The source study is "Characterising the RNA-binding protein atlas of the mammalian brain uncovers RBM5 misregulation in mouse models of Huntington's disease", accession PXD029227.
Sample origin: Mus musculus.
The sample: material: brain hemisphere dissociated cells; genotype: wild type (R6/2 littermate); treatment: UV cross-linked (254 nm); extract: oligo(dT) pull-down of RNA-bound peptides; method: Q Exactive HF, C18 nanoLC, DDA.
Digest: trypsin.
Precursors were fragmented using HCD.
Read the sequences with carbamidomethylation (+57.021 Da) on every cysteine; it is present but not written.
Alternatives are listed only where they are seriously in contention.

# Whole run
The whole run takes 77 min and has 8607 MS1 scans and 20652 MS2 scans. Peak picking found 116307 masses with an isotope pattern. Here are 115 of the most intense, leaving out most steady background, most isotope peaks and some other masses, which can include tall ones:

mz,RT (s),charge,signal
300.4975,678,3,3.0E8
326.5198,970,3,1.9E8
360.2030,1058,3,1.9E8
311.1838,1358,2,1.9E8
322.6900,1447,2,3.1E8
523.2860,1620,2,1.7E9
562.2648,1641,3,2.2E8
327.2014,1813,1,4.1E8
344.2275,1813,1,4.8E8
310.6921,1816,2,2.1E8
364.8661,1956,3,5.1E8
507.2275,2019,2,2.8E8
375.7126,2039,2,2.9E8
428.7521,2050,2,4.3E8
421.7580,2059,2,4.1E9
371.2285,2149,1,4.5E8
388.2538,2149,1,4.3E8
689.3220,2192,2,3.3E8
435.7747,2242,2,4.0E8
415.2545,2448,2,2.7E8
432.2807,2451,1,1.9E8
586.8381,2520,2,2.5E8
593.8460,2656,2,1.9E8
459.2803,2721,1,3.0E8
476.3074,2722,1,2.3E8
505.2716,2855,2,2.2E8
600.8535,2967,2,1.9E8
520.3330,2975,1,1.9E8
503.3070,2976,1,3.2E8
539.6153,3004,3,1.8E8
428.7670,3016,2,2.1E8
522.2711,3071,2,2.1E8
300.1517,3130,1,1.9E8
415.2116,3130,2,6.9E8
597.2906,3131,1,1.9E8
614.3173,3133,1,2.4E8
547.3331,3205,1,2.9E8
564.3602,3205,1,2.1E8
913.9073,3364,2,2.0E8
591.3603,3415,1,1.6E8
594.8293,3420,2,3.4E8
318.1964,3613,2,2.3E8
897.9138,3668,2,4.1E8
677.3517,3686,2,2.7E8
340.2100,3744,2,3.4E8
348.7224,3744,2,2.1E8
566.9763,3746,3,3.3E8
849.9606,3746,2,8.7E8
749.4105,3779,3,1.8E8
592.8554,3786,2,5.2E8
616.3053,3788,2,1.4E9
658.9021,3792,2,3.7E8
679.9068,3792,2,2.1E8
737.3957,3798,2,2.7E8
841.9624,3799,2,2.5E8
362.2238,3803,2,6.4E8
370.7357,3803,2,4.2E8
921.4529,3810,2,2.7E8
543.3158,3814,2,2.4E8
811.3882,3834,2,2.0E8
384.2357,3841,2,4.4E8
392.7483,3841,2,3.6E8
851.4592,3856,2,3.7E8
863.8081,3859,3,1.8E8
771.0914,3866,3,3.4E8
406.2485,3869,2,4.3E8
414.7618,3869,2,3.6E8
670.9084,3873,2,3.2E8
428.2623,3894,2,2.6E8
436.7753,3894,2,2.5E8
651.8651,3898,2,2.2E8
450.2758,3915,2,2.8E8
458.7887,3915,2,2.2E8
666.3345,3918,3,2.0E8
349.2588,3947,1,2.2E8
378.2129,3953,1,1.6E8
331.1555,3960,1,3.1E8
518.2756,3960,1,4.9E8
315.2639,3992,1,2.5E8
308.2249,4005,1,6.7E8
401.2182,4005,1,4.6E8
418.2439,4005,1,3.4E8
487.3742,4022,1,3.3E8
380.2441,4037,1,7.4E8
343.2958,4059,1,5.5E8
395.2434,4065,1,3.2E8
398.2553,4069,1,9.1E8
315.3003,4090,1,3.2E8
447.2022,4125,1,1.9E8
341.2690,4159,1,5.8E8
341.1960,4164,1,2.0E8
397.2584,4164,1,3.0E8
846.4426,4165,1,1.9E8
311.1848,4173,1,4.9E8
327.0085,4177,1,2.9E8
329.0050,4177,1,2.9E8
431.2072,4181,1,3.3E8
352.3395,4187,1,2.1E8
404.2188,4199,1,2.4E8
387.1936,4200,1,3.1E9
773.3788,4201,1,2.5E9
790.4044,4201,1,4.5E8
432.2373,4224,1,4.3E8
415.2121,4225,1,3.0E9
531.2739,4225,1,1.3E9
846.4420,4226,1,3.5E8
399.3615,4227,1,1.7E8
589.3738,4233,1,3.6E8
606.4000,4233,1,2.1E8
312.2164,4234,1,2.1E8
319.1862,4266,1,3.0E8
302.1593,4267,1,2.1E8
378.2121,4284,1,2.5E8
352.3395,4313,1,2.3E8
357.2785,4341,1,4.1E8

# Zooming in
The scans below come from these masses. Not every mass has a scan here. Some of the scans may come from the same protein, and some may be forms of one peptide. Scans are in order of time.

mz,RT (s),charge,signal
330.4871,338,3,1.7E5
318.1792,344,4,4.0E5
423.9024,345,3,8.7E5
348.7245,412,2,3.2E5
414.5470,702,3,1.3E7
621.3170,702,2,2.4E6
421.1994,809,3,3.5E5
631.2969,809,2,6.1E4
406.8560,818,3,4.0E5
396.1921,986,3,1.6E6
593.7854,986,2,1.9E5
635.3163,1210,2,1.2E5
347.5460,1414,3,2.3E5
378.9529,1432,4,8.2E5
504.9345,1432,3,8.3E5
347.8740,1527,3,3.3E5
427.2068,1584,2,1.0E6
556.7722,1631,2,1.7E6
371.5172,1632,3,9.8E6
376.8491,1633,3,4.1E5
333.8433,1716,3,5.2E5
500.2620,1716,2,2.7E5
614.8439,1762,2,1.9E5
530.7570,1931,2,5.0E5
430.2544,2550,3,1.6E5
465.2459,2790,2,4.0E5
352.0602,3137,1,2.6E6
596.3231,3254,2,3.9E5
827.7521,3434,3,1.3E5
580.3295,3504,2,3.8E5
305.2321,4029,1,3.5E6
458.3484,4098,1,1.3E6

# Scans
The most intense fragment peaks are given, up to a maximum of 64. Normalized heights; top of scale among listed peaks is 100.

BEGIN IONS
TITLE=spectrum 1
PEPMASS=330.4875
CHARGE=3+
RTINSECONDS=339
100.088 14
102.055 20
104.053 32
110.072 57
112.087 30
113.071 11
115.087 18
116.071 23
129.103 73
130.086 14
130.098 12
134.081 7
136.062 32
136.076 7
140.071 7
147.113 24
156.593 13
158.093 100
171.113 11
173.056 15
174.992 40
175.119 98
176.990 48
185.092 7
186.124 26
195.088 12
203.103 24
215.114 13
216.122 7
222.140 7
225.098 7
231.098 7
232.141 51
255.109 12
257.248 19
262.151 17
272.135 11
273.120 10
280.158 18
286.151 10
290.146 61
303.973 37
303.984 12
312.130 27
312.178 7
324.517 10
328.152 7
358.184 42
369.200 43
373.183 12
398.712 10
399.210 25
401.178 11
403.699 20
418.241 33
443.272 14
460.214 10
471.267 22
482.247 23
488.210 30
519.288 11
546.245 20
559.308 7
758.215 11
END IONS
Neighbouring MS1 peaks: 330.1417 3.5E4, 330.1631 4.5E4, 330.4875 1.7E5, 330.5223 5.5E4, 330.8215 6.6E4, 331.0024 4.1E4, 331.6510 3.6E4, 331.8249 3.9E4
Assigned peaks:
102.055	imm E
104.053	imm M
110.072	imm H
112.087	imm R-NH3
158.093	y1-NH3
175.119	y1
203.103	a2
231.098	b2
262.151	y2
399.210	y3
482.247	y4-CH4SO
546.245	y4
Top hit: TENVM[+15.9949]HSR
Match confidence: 0.98
Protein: G protein-regulated inducer of neurite outgrowth 1 (Gprin1, Q3UNH4)
Probably mixed in: SRNLTKDR (3+), giving y2 290.146, b3 358.184, y3 418.241, b4 471.267, y4 519.288

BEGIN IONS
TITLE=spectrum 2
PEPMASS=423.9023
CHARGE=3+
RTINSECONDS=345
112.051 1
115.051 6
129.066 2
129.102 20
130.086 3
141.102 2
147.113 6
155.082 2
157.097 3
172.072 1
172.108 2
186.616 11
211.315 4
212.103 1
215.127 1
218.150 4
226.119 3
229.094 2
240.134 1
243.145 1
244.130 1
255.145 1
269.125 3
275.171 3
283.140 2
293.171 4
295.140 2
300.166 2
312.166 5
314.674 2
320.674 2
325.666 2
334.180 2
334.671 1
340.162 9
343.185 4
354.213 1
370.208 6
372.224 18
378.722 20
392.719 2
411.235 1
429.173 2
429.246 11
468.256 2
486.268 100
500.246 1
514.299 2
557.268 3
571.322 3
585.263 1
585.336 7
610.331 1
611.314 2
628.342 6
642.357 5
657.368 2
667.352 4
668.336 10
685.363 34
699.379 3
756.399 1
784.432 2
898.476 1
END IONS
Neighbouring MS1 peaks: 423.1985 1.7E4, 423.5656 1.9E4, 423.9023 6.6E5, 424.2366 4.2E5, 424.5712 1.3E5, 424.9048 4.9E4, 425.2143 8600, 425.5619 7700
Assigned peaks:
115.051	int(GG)
129.066	int(AG)
129.102	b2^2
130.086	y1-NH3
147.113	y1
155.082	int(GP)
157.097	int(GV)
172.072	int(GGG)
186.616	y4^2
212.103	int(GGP)
215.127	y5^2
218.150	y2
226.119	int(PGA)
229.094	int(GGGG)
269.125	int(GGPG)
275.171	y3
283.140	int(GPGA)
293.171	y7^2
314.674	b7^2
334.180	b8-H2O^2
334.671	b8-NH3^2
343.185	b8^2
354.213	y4-H2O
372.224	y4
392.719	b9^2
429.246	y5
486.268	y6
514.299	b5
571.322	b6
585.336	y7
610.331	b7-H2O
611.314	b7-NH3
628.342	b7
642.357	y8
657.368	a8
667.352	b8-H2O
668.336	b8-NH3
685.363	b8
699.379	y9
756.399	y10
784.432	b9
898.476	b11
Top hit: KKEAGGGGVGGPGAK
Match confidence: 0.99
Protein: SERPINE1 mRNA-binding protein 1 (Serbp1, Q9CY58)

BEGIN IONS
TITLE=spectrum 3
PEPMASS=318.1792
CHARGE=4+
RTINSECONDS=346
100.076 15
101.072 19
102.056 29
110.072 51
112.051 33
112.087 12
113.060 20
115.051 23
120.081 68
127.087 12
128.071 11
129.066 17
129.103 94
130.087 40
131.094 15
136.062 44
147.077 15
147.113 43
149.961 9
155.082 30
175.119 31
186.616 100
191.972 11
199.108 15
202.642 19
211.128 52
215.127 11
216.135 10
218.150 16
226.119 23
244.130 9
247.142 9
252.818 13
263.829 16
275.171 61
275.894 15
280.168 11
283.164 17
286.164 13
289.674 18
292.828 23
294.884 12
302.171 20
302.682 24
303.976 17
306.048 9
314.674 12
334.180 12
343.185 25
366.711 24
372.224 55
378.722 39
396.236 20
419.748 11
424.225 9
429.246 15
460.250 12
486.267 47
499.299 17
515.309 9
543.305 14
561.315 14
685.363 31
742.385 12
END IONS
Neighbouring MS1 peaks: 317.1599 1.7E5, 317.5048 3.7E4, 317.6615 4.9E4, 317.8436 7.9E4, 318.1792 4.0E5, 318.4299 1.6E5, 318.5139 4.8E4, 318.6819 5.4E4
The same neutral mass as scan 2, in a different charge state and at about the same time. Shared peaks include that scan's y1, y2, y3, y4, y4^2, y5, y5^2 and y6.
Assigned peaks:
102.056	imm E
129.103	b2^2
130.087	y1-NH3
147.113	y1
186.616	y4^2
215.127	y5^2
218.150	y2
226.119	int(PGA)
275.171	y3
286.164	b6^2
314.674	b7^2
334.180	b8-H2O^2
343.185	b8^2
372.224	y4
429.246	y5
486.267	y6
685.363	b8
Top hit: KKEAGGGGVGGPGAK
Match confidence: 0.99
Protein: SERPINE1 mRNA-binding protein 1 (Serbp1, Q9CY58)

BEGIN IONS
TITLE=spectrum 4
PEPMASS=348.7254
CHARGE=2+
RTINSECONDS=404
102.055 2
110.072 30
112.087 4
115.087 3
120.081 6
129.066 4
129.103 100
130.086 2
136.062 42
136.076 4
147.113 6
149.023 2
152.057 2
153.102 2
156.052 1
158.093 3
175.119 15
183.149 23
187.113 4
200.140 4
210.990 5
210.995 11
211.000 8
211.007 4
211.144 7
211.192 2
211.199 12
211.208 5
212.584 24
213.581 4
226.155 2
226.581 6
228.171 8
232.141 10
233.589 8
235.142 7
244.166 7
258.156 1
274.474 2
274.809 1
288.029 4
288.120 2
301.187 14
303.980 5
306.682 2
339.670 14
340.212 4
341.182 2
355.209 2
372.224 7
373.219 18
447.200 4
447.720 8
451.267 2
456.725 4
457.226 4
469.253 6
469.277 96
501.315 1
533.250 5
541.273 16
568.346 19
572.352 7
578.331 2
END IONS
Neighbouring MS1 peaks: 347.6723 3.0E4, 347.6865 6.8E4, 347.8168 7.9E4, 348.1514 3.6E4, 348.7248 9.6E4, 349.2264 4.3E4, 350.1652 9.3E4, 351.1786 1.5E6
Assigned peaks:
129.103	y1-H2O
130.086	y1-NH3
147.113	y1
211.144	b2-NH3
226.155	y2-H2O
228.171	b2
235.142	y5^2
244.166	y2
301.187	y3
340.212	precursor-NH3^2
372.224	y4
469.277	y5
568.346	y6
Top hit: KVPAGPK
Match confidence: 0.99
Protein: Large ribosomal subunit protein uL30 (Rpl7, P14148)

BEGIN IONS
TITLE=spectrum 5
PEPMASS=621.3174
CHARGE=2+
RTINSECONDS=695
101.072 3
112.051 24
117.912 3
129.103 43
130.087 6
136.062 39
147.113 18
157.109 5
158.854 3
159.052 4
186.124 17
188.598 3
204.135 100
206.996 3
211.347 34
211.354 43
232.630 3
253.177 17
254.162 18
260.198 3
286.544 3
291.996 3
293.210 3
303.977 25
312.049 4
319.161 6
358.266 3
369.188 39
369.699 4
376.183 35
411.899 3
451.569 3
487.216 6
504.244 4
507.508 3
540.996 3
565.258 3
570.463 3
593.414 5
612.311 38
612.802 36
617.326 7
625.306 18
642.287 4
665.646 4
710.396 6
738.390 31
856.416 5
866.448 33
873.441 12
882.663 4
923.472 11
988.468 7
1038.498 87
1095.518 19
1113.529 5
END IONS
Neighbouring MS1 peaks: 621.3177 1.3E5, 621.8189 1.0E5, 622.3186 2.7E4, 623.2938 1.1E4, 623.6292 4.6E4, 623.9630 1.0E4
Assigned peaks:
101.072	imm Q
129.103	y1-H2O
130.087	y1-NH3
147.113	y1
186.124	y2-H2O
204.135	y2
254.162	b2
319.161	y3
369.188	b3
369.699	b6^2
376.183	y4
487.216	y5-NH3
504.244	y5
612.311	precursor-H2O^2
612.802	precursor-NH3^2
617.326	y6
625.306	b5
710.396	a6
738.390	b6
856.416	y8-NH3
866.448	b7
873.441	y8
923.472	b8
988.468	y9
1038.498	b9
1095.518	b10
Top hit: RPDQQLQGDGK
Match confidence: 0.99
Protein: SERPINE1 mRNA-binding protein 1 (Serbp1, Q9CY58)

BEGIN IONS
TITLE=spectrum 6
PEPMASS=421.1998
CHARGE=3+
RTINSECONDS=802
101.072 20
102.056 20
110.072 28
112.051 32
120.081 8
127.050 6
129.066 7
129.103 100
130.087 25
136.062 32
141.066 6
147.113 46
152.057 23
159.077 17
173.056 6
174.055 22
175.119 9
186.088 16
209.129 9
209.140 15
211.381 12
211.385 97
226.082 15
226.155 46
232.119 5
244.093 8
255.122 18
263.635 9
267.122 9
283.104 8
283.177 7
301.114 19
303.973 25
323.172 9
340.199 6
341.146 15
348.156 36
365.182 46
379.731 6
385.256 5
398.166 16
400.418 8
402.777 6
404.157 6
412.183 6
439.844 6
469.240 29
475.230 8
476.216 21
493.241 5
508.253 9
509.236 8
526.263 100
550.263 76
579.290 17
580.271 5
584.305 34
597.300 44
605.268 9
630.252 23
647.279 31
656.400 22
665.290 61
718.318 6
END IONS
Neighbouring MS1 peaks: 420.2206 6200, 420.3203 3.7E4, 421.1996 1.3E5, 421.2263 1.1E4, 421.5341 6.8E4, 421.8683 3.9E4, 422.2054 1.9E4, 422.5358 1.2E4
Assigned peaks:
101.072	imm Q
102.056	imm E
129.066	int(GA)
129.103	y1-H2O
130.087	y1-NH3
147.113	y1
173.056	int(DG)
186.088	int(GQ)
209.129	b2-NH3
226.082	int(NE-H2O)
226.155	b2
244.093	int(NE)
255.122	b5-NH3^2
263.635	b5^2
267.122	y4-NH3^2
283.104	int(NEG-H2O)
301.114	int(NEG)
323.172	b3-NH3
340.199	b3
341.146	int(PNE)
348.156	y2-NH3
365.182	y2
398.166	int(PNEG)
404.157	int(GQW[+31.9898])
469.240	b4
475.230	y3-H2O
476.216	y3-NH3
493.241	y3
508.253	b5-H2O
509.236	b5-NH3
526.263	b5
550.263	y4
579.290	b6-H2O
580.271	b6-NH3
597.300	b6
647.279	y5-H2O
665.290	y5
718.318	y6-H2O
Top hit: KPNEGADGQW[+31.9898]K
Match confidence: 0.90
Protein: SERPINE1 mRNA-binding protein 1 (Serbp1, Q9CY58)

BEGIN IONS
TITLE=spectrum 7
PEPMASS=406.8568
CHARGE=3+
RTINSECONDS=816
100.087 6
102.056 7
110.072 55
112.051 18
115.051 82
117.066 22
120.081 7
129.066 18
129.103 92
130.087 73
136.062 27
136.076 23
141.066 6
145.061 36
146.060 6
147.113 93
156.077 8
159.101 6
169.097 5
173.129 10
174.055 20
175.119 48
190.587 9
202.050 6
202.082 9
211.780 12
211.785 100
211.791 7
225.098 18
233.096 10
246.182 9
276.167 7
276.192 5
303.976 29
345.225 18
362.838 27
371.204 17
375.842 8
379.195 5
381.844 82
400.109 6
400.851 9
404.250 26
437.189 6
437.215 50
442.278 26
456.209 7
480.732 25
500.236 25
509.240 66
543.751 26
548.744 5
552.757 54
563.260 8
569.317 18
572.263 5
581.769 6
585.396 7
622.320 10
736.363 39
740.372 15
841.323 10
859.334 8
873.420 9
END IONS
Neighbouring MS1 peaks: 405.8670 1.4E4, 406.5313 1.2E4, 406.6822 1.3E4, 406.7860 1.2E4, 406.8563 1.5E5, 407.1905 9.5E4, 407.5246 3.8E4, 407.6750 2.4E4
Assigned peaks:
110.072	imm H
115.051	b2
117.066	int(GS-CO)
129.103	y1-H2O
130.087	y1-NH3
145.061	int(GS)
147.113	y1
202.082	b3
225.098	int(SH)
233.096	b6-H2O^2
246.182	y2
400.851	precursor-H2O^3
404.250	y4
437.215	y7^2
480.732	y8^2
500.236	y9-H2O^2
509.240	y9^2
543.751	y10-H2O^2
552.757	y10^2
572.263	y11-H2O^2
622.320	y5
736.363	y6
873.420	y7
Top hit: GGSGSHNW[+31.9898]GTVK
Match confidence: 0.90
Protein: SERPINE1 mRNA-binding protein 1 (Serbp1, Q9CY58)

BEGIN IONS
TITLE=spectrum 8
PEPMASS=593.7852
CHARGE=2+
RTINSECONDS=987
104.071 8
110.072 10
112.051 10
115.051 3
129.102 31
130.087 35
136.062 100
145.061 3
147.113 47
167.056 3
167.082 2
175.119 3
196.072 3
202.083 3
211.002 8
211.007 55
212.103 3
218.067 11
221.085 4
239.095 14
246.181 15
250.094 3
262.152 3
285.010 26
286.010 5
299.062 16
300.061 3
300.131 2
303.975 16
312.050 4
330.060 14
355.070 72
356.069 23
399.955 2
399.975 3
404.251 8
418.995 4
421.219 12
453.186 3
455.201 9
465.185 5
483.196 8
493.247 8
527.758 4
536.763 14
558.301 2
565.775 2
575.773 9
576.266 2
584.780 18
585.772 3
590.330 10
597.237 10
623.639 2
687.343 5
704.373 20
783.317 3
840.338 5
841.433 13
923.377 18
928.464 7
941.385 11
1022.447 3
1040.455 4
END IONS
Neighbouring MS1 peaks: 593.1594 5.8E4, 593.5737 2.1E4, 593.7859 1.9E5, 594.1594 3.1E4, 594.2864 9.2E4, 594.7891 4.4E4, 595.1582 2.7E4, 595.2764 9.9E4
Against scan 7, the neutral mass is about 31.99 Da lighter. Shared peaks include that scan's b2, b3, y1, y2 and y4. Moved by the same mass, divided by the ion's charge: scan 7's y5 to 590.330, y6 to 704.373, y7 to 841.433, y7^2 to 421.219, y9^2 to 493.247.
Assigned peaks:
110.072	imm H
115.051	b2
129.102	y1-H2O
130.087	y1-NH3
147.113	y1
202.083	b3
246.181	y2
404.251	y4
421.219	y7^2
455.201	a6
465.185	b6-H2O
483.196	b6
493.247	y9^2
527.758	y10-H2O^2
536.763	y10^2
584.780	precursor-H2O^2
590.330	y5
597.237	b7
687.343	y6-NH3
704.373	y6
783.317	b8
840.338	b9
841.433	y7
923.377	b10-H2O
928.464	y8
941.385	b10
1022.447	b11-H2O
1040.455	b11
Top hit: GGSGSHNWGTVK
Match confidence: 0.99
Protein: SERPINE1 mRNA-binding protein 1 (Serbp1, Q9CY58)

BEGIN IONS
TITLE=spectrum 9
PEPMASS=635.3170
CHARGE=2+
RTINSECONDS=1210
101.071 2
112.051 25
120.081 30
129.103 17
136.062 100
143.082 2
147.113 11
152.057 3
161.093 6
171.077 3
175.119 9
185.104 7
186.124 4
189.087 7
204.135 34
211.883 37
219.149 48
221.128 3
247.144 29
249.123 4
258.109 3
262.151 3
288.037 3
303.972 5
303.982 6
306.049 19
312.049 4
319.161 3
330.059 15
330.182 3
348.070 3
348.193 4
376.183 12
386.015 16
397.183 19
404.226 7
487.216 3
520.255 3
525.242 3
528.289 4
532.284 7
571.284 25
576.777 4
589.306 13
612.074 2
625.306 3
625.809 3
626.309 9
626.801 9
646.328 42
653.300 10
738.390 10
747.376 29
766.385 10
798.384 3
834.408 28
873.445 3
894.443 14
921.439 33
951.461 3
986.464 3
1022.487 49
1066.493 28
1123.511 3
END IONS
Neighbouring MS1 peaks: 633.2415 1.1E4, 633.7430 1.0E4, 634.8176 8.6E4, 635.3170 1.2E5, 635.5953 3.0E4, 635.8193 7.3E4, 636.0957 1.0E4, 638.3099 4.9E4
Relative to scan 5, this peptide measures about 28.00 Da heavier. Shared peaks include that scan's y1, y2, y3, y4 and y8. Shifted by that mass: that scan's b3 to 397.183, b5 to 653.300, b6 to 766.385, b7 to 894.443, b8 to 951.461.
Assigned peaks:
101.071	imm Q
129.103	y1-H2O
147.113	y1
185.104	b1
186.124	y2-H2O
204.135	y2
319.161	y3
376.183	y4
397.183	b3
487.216	y5-NH3
525.242	b4
625.306	a5
626.309	precursor-H2O^2
626.801	precursor-NH3^2
653.300	b5
738.390	a6
766.385	b6
873.445	y8
894.443	b7
951.461	b8
1066.493	b9
1123.511	b10
Top hit: [+27.9949]-RPDQQLQGDGK
Match confidence: 0.75
Protein: SERPINE1 mRNA-binding protein 1 (Serbp1, Q9CY58), if the peptide is right

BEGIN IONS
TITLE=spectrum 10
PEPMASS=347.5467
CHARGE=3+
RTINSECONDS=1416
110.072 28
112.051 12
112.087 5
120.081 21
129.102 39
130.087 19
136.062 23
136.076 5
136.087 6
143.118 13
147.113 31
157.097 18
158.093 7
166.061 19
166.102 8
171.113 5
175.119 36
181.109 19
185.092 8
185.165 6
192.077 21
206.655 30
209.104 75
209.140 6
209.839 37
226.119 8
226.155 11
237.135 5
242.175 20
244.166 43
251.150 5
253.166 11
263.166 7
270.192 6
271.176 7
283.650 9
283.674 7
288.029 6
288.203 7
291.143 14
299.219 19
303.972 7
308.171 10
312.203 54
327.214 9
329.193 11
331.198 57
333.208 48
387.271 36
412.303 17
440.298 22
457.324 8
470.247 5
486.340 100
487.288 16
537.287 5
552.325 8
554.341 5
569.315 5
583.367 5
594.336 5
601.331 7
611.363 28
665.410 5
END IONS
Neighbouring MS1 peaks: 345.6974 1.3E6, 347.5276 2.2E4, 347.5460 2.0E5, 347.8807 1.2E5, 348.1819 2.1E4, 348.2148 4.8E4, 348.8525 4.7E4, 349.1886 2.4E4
Assigned peaks:
112.087	imm R-NH3
129.102	y1-H2O
130.087	y1-NH3
147.113	y1
157.097	y3-H2O^2
166.102	y3^2
226.155	y2-H2O
244.166	y2
253.166	b2-NH3
270.192	b2
299.219	a3
327.214	b3
331.198	y3
412.303	a4
440.298	b4
487.288	y5
554.341	b5
583.367	a6
594.336	b6-NH3
601.331	y6
611.363	b6
Top hit: IRGINGVSPK
Match confidence: 0.99
Protein: Large ribosomal subunit protein uL30 (Rpl7, P14148)

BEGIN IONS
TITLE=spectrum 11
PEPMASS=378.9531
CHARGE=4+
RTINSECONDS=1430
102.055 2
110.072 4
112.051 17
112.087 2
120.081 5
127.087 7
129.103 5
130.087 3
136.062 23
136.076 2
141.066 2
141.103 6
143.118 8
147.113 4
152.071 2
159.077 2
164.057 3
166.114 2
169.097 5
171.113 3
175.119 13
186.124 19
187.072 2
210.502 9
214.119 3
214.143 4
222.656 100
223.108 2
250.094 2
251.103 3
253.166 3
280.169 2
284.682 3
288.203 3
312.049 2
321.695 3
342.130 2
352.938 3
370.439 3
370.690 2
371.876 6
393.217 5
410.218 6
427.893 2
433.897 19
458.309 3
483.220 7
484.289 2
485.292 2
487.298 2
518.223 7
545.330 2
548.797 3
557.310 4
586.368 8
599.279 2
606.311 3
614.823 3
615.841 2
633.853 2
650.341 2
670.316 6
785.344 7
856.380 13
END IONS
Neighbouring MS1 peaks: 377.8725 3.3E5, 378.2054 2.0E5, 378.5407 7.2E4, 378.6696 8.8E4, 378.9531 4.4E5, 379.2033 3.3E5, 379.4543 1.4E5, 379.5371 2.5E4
Assigned peaks:
102.055	imm E
112.087	imm R-NH3
143.118	int(VA-CO)
159.077	int(AD-CO)
166.114	y2^2
171.113	int(VA)
175.119	y1
186.124	a2
187.072	int(AD)
214.119	b2
214.143	y3-NH3^2
222.656	y3^2
280.169	y4^2
342.130	int(PED)
371.876	y9^3
393.217	y6^2
410.218	y10^3
433.897	y11^3
548.797	y9-NH3^2
557.310	y9^2
606.311	y10-NH3^2
614.823	y10^2
650.341	y11^2
Top hit: NVADATRPEDLRR
Match confidence: 0.99
Protein: Serine and arginine-rich splicing factor 12 (Srsf12, A3KG57)

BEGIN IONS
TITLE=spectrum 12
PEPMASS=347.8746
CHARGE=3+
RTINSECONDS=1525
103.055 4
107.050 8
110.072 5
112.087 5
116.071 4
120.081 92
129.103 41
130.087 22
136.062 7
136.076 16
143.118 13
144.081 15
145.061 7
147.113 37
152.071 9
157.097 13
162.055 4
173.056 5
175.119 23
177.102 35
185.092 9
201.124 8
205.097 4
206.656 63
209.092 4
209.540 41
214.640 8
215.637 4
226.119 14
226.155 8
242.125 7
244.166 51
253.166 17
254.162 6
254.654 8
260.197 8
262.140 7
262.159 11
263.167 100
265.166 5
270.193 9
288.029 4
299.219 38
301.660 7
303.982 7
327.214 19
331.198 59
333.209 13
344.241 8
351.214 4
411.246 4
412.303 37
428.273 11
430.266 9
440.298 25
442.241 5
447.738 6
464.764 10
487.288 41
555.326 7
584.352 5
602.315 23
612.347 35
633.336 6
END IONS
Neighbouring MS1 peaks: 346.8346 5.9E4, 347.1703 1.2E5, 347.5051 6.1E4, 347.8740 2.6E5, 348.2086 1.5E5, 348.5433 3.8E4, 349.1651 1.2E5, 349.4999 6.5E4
Relative to scan 10, this peptide measures about 0.98 Da heavier. Recurring here: that scan's b2, b3, b4, y1, y2, y3 and y5. Shifted by that mass: that scan's b5 to 555.326, b6 to 612.347, y6 to 602.315.
Assigned peaks:
112.087	imm R-NH3
129.103	y1-H2O
130.087	y1-NH3
147.113	y1
157.097	y3-H2O^2
215.637	y4^2
226.155	y2-H2O
244.166	y2
253.166	b2-NH3
270.193	b2
299.219	a3
301.660	y6^2
327.214	b3
331.198	y3
412.303	a4
430.266	y4
440.298	b4
442.241	int(RGIN[+0.9840])
464.764	y9^2
487.288	y5
555.326	b5
584.352	a6
602.315	y6
612.347	b6
Top hit: IRGIN[+0.9840]GVSPK
Match confidence: 0.99
Protein: Large ribosomal subunit protein uL30 (Rpl7, P14148)

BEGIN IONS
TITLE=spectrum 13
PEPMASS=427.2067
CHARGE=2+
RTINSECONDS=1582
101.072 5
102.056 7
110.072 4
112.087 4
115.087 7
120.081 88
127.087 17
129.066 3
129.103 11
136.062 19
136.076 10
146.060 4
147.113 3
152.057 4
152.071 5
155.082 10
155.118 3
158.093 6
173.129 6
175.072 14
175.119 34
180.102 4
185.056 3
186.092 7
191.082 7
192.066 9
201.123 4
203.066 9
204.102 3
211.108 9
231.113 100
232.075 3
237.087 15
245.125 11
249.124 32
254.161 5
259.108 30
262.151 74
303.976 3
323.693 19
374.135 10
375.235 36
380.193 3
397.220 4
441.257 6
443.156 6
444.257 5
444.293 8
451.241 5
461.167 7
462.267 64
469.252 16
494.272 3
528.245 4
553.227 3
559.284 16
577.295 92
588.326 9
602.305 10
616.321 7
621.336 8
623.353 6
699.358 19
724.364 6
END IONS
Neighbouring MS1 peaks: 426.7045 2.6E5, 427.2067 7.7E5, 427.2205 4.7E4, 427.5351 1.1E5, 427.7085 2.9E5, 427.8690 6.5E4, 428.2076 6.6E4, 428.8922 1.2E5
Assigned peaks:
102.056	a1
112.087	imm R-NH3
120.081	imm F
158.093	y1-NH3
173.129	int(SI-CO)
175.072	int(DS-CO)
175.119	y1
185.056	int(DS-H2O)
201.123	int(SI)
203.066	int(DS)
245.125	y2-NH3
249.124	a2
259.108	b2-H2O
262.151	y2
374.135	b3-H2O
375.235	y3
444.257	y4-H2O
461.167	b4-H2O
462.267	y4
559.284	y5-H2O
577.295	y5
724.364	y6
Top hit: EFDSISR
Match confidence: 0.99
Protein: Beta-soluble NSF attachment protein (Napb, P28663)

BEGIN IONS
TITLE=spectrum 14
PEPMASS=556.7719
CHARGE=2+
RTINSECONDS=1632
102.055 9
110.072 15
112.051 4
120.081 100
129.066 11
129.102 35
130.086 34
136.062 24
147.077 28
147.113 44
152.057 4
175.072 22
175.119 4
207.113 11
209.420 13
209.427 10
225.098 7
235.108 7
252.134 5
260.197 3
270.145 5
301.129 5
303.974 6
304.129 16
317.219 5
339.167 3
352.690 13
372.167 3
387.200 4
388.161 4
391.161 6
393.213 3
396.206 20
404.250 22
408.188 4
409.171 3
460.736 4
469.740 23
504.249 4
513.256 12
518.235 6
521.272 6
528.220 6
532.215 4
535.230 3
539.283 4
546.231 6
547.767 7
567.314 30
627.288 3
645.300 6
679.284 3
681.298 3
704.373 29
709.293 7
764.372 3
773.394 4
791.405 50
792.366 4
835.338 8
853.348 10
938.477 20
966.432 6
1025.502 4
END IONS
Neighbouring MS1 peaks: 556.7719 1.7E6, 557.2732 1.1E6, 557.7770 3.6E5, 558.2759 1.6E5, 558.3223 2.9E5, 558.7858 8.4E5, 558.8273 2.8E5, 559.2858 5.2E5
Assigned peaks:
110.072	imm H
120.081	imm F
129.102	y1-H2O
130.086	y1-NH3
147.077	a2
147.113	y1
175.072	b2
207.113	int(SF-CO)
225.098	int(SH)
235.108	int(SF)
260.197	y2
301.129	int(HY)
304.129	b3-H2O
317.219	y3
352.690	y6^2
372.167	int(FSH)
387.200	y7-H2O^2
388.161	int(SHY)
391.161	b4-H2O
396.206	y7^2
404.250	y4
409.171	b4
460.736	y8-H2O^2
469.740	y8^2
504.249	y9-H2O^2
513.256	y9^2
518.235	a5
528.220	b5-H2O
535.230	int(FSHY)
546.231	b5
547.767	precursor-H2O^2
567.314	y5
681.298	a6
704.373	y6
709.293	b6
773.394	y7-H2O
791.405	y7
835.338	b8-H2O
853.348	b8
938.477	y8
966.432	b9
1025.502	y9
Top hit: SSFSHYSGLK
Match confidence: 0.99
Protein: SERPINE1 mRNA-binding protein 1 (Serbp1, Q9CY58)

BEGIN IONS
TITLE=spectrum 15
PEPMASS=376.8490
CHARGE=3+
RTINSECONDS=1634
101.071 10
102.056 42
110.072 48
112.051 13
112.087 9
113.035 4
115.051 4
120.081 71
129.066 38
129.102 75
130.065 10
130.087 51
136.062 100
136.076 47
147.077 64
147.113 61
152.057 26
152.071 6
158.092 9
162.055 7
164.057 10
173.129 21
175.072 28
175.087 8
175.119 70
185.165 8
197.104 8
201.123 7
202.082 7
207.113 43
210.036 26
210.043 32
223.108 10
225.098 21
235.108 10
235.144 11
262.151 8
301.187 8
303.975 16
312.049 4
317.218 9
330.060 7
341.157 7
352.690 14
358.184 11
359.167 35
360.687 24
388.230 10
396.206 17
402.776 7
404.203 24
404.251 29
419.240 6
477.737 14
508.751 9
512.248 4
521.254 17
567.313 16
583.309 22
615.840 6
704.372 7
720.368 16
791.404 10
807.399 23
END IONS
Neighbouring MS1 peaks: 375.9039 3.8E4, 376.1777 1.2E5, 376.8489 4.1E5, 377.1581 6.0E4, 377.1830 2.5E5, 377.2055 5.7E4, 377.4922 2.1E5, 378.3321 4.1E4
Against scan 14, the neutral mass is about 16.00 Da heavier. Shared peaks include scan 14's b2, y1, y3, y4 and y5. Moved by the same mass, divided by the ion's charge: that scan's y6 to 720.368, y6^2 to 360.687, y7 to 807.399, y7^2 to 404.203, y8^2 to 477.737.
Assigned peaks:
110.072	imm H
120.081	imm F
129.102	y1-H2O
130.087	y1-NH3
136.076	imm Y
147.077	a2
147.113	y1
175.072	b2
317.218	y3
360.687	y6^2
404.203	y7^2
404.251	y4
477.737	y8^2
512.248	y9-H2O^2
521.254	y9^2
567.313	y5
720.368	y6
807.399	y7
Top hit: SSFSH[+15.9949]YSGLK
Match confidence: 0.70
Protein: SERPINE1 mRNA-binding protein 1 (Serbp1, Q9CY58), if the peptide is right

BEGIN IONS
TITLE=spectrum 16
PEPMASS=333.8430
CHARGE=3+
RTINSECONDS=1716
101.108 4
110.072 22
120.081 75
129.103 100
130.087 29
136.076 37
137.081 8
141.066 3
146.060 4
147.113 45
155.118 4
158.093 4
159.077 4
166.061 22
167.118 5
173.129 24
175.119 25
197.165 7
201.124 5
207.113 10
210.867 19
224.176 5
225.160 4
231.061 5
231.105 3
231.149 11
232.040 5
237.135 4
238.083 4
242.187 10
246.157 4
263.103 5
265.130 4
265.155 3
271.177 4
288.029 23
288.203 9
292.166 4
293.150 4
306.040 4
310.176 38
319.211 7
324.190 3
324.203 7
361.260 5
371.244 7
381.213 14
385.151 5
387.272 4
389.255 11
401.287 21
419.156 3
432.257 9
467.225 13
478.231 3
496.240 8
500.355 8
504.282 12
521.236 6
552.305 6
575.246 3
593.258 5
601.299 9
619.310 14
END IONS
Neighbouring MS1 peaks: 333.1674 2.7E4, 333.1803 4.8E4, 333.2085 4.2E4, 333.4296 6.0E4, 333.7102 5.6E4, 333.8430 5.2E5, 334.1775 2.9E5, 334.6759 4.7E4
Assigned peaks:
101.108	a1
120.081	imm F
129.103	y1-H2O
130.087	y1-NH3
136.076	imm Y
137.081	imm Y isotope
147.113	y1
224.176	b2-H2O
225.160	b2-NH3
231.061	int(DD)
242.187	b2
263.103	int(FD)
292.166	y2-H2O
293.150	y2-NH3
310.176	y2
361.260	a3
371.244	b3-H2O
381.213	y3
389.255	b3
478.231	y4-H2O
496.240	y4
504.282	b4
593.258	y5-H2O
601.299	b5-H2O
619.310	b5
Top hit: KIFDDAYK
Match confidence: 0.99
Protein: Vesicle-fusing ATPase (Nsf, P46460)

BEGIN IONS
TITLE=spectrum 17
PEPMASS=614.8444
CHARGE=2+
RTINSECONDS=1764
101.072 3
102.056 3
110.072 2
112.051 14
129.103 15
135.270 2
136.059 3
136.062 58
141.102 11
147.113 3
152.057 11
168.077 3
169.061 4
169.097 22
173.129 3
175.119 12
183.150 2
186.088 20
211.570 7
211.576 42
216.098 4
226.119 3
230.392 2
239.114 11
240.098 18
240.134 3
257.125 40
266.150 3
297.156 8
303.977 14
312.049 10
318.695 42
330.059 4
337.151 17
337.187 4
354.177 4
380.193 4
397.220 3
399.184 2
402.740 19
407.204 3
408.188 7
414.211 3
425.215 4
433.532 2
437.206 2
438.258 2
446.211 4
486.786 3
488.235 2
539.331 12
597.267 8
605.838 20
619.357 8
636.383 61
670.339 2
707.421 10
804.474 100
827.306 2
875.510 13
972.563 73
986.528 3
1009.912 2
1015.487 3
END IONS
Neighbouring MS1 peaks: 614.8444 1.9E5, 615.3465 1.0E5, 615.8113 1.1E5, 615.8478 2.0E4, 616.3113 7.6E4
Assigned peaks:
101.072	a1
141.102	int(AP-CO)
168.077	b2-H2O
169.061	b2-NH3
169.097	int(AP)
175.119	y1
186.088	b2
226.119	int(GAP)
239.114	b3-H2O
240.098	b3-NH3
240.134	int(APA)
257.125	b3
266.150	int(PAP)
297.156	int(GAPA)
318.695	y6^2
337.151	b4-NH3
337.187	int(APAP)
354.177	b4
397.220	a5
402.740	y8^2
407.204	b5-H2O
408.188	b5-NH3
425.215	b5
438.258	y9^2
486.786	y10^2
539.331	y5
605.838	precursor-H2O^2
619.357	y6-NH3
636.383	y6
707.421	y7
804.474	y8
875.510	y9
972.563	y10
Top hit: QGAPAPAPPPAVR
Match confidence: 0.99
Protein: G protein-regulated inducer of neurite outgrowth 1 (Gprin1, Q3UNH4)

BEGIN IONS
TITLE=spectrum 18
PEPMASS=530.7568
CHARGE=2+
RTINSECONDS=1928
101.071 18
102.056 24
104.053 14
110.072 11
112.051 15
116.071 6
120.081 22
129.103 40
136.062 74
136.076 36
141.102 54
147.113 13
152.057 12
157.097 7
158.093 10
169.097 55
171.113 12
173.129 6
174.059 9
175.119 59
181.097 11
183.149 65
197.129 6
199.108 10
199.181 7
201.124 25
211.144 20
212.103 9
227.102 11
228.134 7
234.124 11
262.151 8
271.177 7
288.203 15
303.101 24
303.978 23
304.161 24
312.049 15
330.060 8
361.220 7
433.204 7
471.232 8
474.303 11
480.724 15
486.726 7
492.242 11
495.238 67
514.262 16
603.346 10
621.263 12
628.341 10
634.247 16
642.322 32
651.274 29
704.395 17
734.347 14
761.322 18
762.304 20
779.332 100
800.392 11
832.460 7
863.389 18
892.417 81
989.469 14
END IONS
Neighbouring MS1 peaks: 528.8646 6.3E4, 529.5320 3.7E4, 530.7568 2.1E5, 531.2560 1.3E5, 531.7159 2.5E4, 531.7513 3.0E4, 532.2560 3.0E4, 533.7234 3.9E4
Assigned peaks:
101.071	imm Q
102.056	imm E
141.102	a2
158.093	y1-NH3
169.097	b2
175.119	y1
183.149	int(PI-CO)
211.144	int(PI)
304.161	y2
433.204	y3
486.726	y7-NH3^2
495.238	y7^2
634.247	y4-NH3
651.274	y4
761.322	y5-H2O
762.304	y5-NH3
779.332	y5
892.417	y6
989.469	y7
Top hit: APIQW[+31.9898]EER
Match confidence: 0.90
Protein: Isocitrate dehydrogenase [NAD] subunit alpha, mitochondrial (Idh3a, Q9D6R2)

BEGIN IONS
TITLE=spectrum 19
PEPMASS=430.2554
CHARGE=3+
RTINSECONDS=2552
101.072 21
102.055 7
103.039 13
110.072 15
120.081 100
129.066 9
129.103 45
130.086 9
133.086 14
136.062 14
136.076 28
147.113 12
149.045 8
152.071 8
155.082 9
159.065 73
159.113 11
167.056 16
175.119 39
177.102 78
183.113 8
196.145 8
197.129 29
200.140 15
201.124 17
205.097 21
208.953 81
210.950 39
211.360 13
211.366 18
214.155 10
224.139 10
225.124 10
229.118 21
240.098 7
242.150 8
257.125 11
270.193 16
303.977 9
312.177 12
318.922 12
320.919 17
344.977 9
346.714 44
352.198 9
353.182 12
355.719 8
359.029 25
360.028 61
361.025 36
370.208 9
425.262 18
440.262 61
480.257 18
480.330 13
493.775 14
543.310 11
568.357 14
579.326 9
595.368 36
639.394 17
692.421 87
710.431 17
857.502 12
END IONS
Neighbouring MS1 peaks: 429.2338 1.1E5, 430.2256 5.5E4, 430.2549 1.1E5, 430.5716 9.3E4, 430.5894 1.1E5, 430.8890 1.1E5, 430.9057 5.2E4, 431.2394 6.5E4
Assigned peaks:
101.072	a1
110.072	imm H
175.119	y1
214.155	a2
224.139	b2-H2O
225.124	b2-NH3
242.150	b2
312.177	y2
346.714	y6^2
352.198	b3-H2O
353.182	b3-NH3
370.208	b3
425.262	y3
480.257	b4-H2O
579.326	b5-H2O
595.368	y5
692.421	y6
Top hit: QLQQVPGLLHR
Match confidence: 0.99
Protein: Tubulin--tyrosine ligase-like protein 12 (Ttll12, Q3UDE2)
Probably mixed in: GFVEFAAKPPAR (3+), giving b2 205.097, y4 440.262, y5 568.357, y6 639.394, y7 710.431, y8 857.502

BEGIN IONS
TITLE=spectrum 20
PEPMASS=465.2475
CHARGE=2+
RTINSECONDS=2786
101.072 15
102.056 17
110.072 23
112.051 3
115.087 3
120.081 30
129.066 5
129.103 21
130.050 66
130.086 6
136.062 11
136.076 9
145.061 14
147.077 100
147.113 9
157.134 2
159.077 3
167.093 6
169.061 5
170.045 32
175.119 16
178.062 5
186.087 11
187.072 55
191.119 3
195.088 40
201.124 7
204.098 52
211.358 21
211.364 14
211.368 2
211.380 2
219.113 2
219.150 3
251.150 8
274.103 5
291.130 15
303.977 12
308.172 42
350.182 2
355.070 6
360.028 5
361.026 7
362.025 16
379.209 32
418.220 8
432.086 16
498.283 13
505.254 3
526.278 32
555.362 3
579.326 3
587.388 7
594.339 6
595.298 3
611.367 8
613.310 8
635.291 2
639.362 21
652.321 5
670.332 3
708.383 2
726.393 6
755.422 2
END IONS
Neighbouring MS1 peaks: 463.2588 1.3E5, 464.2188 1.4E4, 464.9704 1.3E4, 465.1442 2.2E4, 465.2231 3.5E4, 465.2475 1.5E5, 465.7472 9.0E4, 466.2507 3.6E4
Assigned peaks:
101.072	imm Q
110.072	imm H
120.081	imm F
129.066	y1-H2O
130.050	y1-NH3
145.061	int(SG)
147.077	y1
167.093	a2
186.087	y2-H2O
187.072	y2-NH3
191.119	int(AF-CO)
195.088	b2
201.124	int(LS)
204.098	y2
219.113	int(AF)
251.150	int(HL)
274.103	y3-NH3
291.130	y3
308.172	b3
379.209	b4
498.283	a5
526.278	b5
611.367	a6
639.362	b6
708.383	b7-H2O
726.393	b7
Top hit: GHLAFLSGQ
Match confidence: 0.99
Protein: Cleavage and polyadenylation specificity factor subunit 4 (Cpsf4, Q8BQZ5)

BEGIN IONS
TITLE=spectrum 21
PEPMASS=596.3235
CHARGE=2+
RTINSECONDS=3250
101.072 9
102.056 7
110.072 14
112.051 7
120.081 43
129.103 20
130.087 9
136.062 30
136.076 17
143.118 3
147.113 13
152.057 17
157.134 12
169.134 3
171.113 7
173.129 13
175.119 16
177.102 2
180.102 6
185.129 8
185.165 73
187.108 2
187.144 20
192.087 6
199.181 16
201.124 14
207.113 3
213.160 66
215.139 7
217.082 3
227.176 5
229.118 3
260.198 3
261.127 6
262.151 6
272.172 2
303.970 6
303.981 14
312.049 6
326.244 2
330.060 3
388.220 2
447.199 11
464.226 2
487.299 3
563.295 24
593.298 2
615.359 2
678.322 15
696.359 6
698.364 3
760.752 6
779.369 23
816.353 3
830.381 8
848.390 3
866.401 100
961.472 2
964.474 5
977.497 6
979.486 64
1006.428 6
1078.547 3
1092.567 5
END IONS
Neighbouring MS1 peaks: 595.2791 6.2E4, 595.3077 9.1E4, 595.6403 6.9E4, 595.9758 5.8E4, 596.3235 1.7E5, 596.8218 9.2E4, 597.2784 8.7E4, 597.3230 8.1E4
Assigned peaks:
173.129	int(IS-CO)
175.119	y1
185.165	a2
199.181	int(LI-CO)
201.124	int(IS)
213.160	b2
217.082	int(TD)
227.176	int(LI)
326.244	b3
447.199	y3-NH3
464.226	y3
563.295	y4
678.322	y5
779.369	y6
848.390	y7-H2O
866.401	y7
961.472	y8-H2O
979.486	y8
1092.567	y9
Top hit: VLISTDVW[+31.9898]AR
Match confidence: 0.90
Protein: Eukaryotic initiation factor 4A-III (Eif4a3, Q91VC3)

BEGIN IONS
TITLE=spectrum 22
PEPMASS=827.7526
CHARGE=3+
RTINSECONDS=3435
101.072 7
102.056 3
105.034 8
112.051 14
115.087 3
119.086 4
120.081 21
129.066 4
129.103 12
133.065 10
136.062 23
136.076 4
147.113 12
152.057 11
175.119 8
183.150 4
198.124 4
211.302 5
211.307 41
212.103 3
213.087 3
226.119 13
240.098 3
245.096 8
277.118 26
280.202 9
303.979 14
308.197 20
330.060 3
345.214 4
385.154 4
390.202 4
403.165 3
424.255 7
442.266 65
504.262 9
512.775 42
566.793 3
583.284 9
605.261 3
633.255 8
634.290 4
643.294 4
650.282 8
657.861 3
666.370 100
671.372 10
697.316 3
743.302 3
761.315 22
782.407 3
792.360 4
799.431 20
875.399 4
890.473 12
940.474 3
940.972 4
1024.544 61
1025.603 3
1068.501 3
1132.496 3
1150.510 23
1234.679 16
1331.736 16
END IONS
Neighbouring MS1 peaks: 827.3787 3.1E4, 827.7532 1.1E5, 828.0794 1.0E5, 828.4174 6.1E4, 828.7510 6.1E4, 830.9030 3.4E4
Assigned peaks:
101.072	imm Q
102.056	imm E
120.081	imm F
129.103	y1-H2O
147.113	y1
198.124	int(QP-CO)
226.119	int(QP)
245.096	int(PM[+15.9949])
277.118	b2
308.197	int(PPL)
345.214	y3
390.202	b3
403.165	int(PM[+15.9949]GT)
424.255	y4-H2O
442.266	y4
504.262	y9-NH3^2
512.775	y9^2
583.284	int(PQQTQ)
633.255	int(PM[+15.9949]GTTE)
634.290	b5
657.861	y12-NH3^2
666.370	y12^2
671.372	y6
782.407	y7-NH3
792.360	b7
799.431	y7
875.399	b8-H2O
1024.544	y9
1132.496	b10-H2O
1150.510	b10
1234.679	y11
1331.736	y12
Top hit: FELPM[+15.9949]GTTEQPPLPQQTQPPTK
Match confidence: 0.99
Protein: Cleavage and polyadenylation specificity factor subunit 4 (Cpsf4, Q8BQZ5)

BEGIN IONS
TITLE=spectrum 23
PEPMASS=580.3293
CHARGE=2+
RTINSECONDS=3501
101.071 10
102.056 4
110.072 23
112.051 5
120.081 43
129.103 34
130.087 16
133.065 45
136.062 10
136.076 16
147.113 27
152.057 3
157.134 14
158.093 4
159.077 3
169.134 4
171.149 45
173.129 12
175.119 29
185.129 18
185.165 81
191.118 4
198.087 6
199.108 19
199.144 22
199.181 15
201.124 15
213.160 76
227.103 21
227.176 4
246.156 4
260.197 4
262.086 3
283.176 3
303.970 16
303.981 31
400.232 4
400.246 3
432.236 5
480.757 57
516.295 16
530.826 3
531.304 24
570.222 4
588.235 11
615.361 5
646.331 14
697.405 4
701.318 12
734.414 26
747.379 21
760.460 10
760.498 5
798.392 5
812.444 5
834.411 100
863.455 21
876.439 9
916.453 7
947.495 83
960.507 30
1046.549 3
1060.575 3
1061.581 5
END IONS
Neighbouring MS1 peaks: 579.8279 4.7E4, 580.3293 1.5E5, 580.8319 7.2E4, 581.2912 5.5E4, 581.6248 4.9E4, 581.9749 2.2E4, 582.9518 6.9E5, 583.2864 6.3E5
Compared with scan 21, the neutral mass is about 31.99 Da lighter. Shared peaks include that scan's b2 and y1. Shifted by that mass: that scan's y3 to 432.236, y4 to 531.304, y5 to 646.331, y6 to 747.379, y7 to 834.411.
Assigned peaks:
158.093	y1-NH3
175.119	y1
185.165	a2
213.160	b2
246.156	y2
432.236	y3
531.304	y4
646.331	y5
747.379	y6
834.411	y7
947.495	y8
1060.575	y9
Top hit: VLISTDVWAR
Match confidence: 0.99
Protein: Eukaryotic initiation factor 4A-III (Eif4a3, Q91VC3)

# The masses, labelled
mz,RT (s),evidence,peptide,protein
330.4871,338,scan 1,TENVM[+15.9949]HSR,Gprin1
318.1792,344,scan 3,KKEAGGGGVGGPGAK,Serbp1
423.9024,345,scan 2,KKEAGGGGVGGPGAK,Serbp1
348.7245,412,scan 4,KVPAGPK,Rpl7
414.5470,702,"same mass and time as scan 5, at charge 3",RPDQQLQGDGK,Serbp1
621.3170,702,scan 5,RPDQQLQGDGK,Serbp1
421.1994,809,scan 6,KPNEGADGQW[+31.9898]K,Serbp1
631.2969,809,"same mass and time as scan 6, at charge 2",KPNEGADGQW[+31.9898]K,Serbp1
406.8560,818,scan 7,GGSGSHNW[+31.9898]GTVK,Serbp1
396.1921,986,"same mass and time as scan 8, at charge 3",GGSGSHNWGTVK,Serbp1
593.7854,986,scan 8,GGSGSHNWGTVK,Serbp1
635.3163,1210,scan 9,[+27.9949]-RPDQQLQGDGK (uncertain),"Serbp1, if the peptide is right"
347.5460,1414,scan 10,IRGINGVSPK,Rpl7
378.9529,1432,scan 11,NVADATRPEDLRR,Srsf12
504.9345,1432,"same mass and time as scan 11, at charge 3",NVADATRPEDLRR,Srsf12
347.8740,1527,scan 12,IRGIN[+0.9840]GVSPK,Rpl7
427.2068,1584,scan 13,EFDSISR,Napb
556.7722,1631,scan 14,SSFSHYSGLK,Serbp1
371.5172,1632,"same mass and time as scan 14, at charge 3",SSFSHYSGLK,Serbp1
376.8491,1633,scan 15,SSFSH[+15.9949]YSGLK (uncertain),"Serbp1, if the peptide is right"
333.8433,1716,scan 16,KIFDDAYK,Nsf
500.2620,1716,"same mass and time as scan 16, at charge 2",KIFDDAYK,Nsf
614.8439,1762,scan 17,QGAPAPAPPPAVR,Gprin1
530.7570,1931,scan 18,APIQW[+31.9898]EER,Idh3a
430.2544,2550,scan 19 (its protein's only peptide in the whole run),QLQQVPGLLHR,Ttll12 (rests on one peptide)
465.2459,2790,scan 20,GHLAFLSGQ,Cpsf4
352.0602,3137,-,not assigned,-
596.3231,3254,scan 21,VLISTDVW[+31.9898]AR,Eif4a3
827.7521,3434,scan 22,FELPM[+15.9949]GTTEQPPLPQQTQPPTK,Cpsf4
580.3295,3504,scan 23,VLISTDVWAR,Eif4a3
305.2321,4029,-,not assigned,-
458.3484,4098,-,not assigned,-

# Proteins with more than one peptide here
- Scans 1 and 17: 2 peptides of G protein-regulated inducer of neurite outgrowth 1 (Gprin1, Q3UNH4). These scans cover residues 206-213 and 874-886 of its 932 residues.
- Scans 2, 3, 5, 6, 7, 8 and 14: 5 peptides of SERPINE1 mRNA-binding protein 1 (Serbp1, Q9CY58). These scans cover residues 38-52, 112-122, 202-211, 217-228 and 309-319 of its 407 residues. Scans 9 and 15 may belong here too.
- Scans 4, 10 and 12: 2 peptides of Large ribosomal subunit protein uL30 (Rpl7, P14148). These scans cover residues 21-27 and 117-126 of its 270 residues.
- Scans 20 and 22: 2 peptides of Cleavage and polyadenylation specificity factor subunit 4 (Cpsf4, Q8BQZ5). These scans cover residues 137-158 and 203-211 of its 211 residues.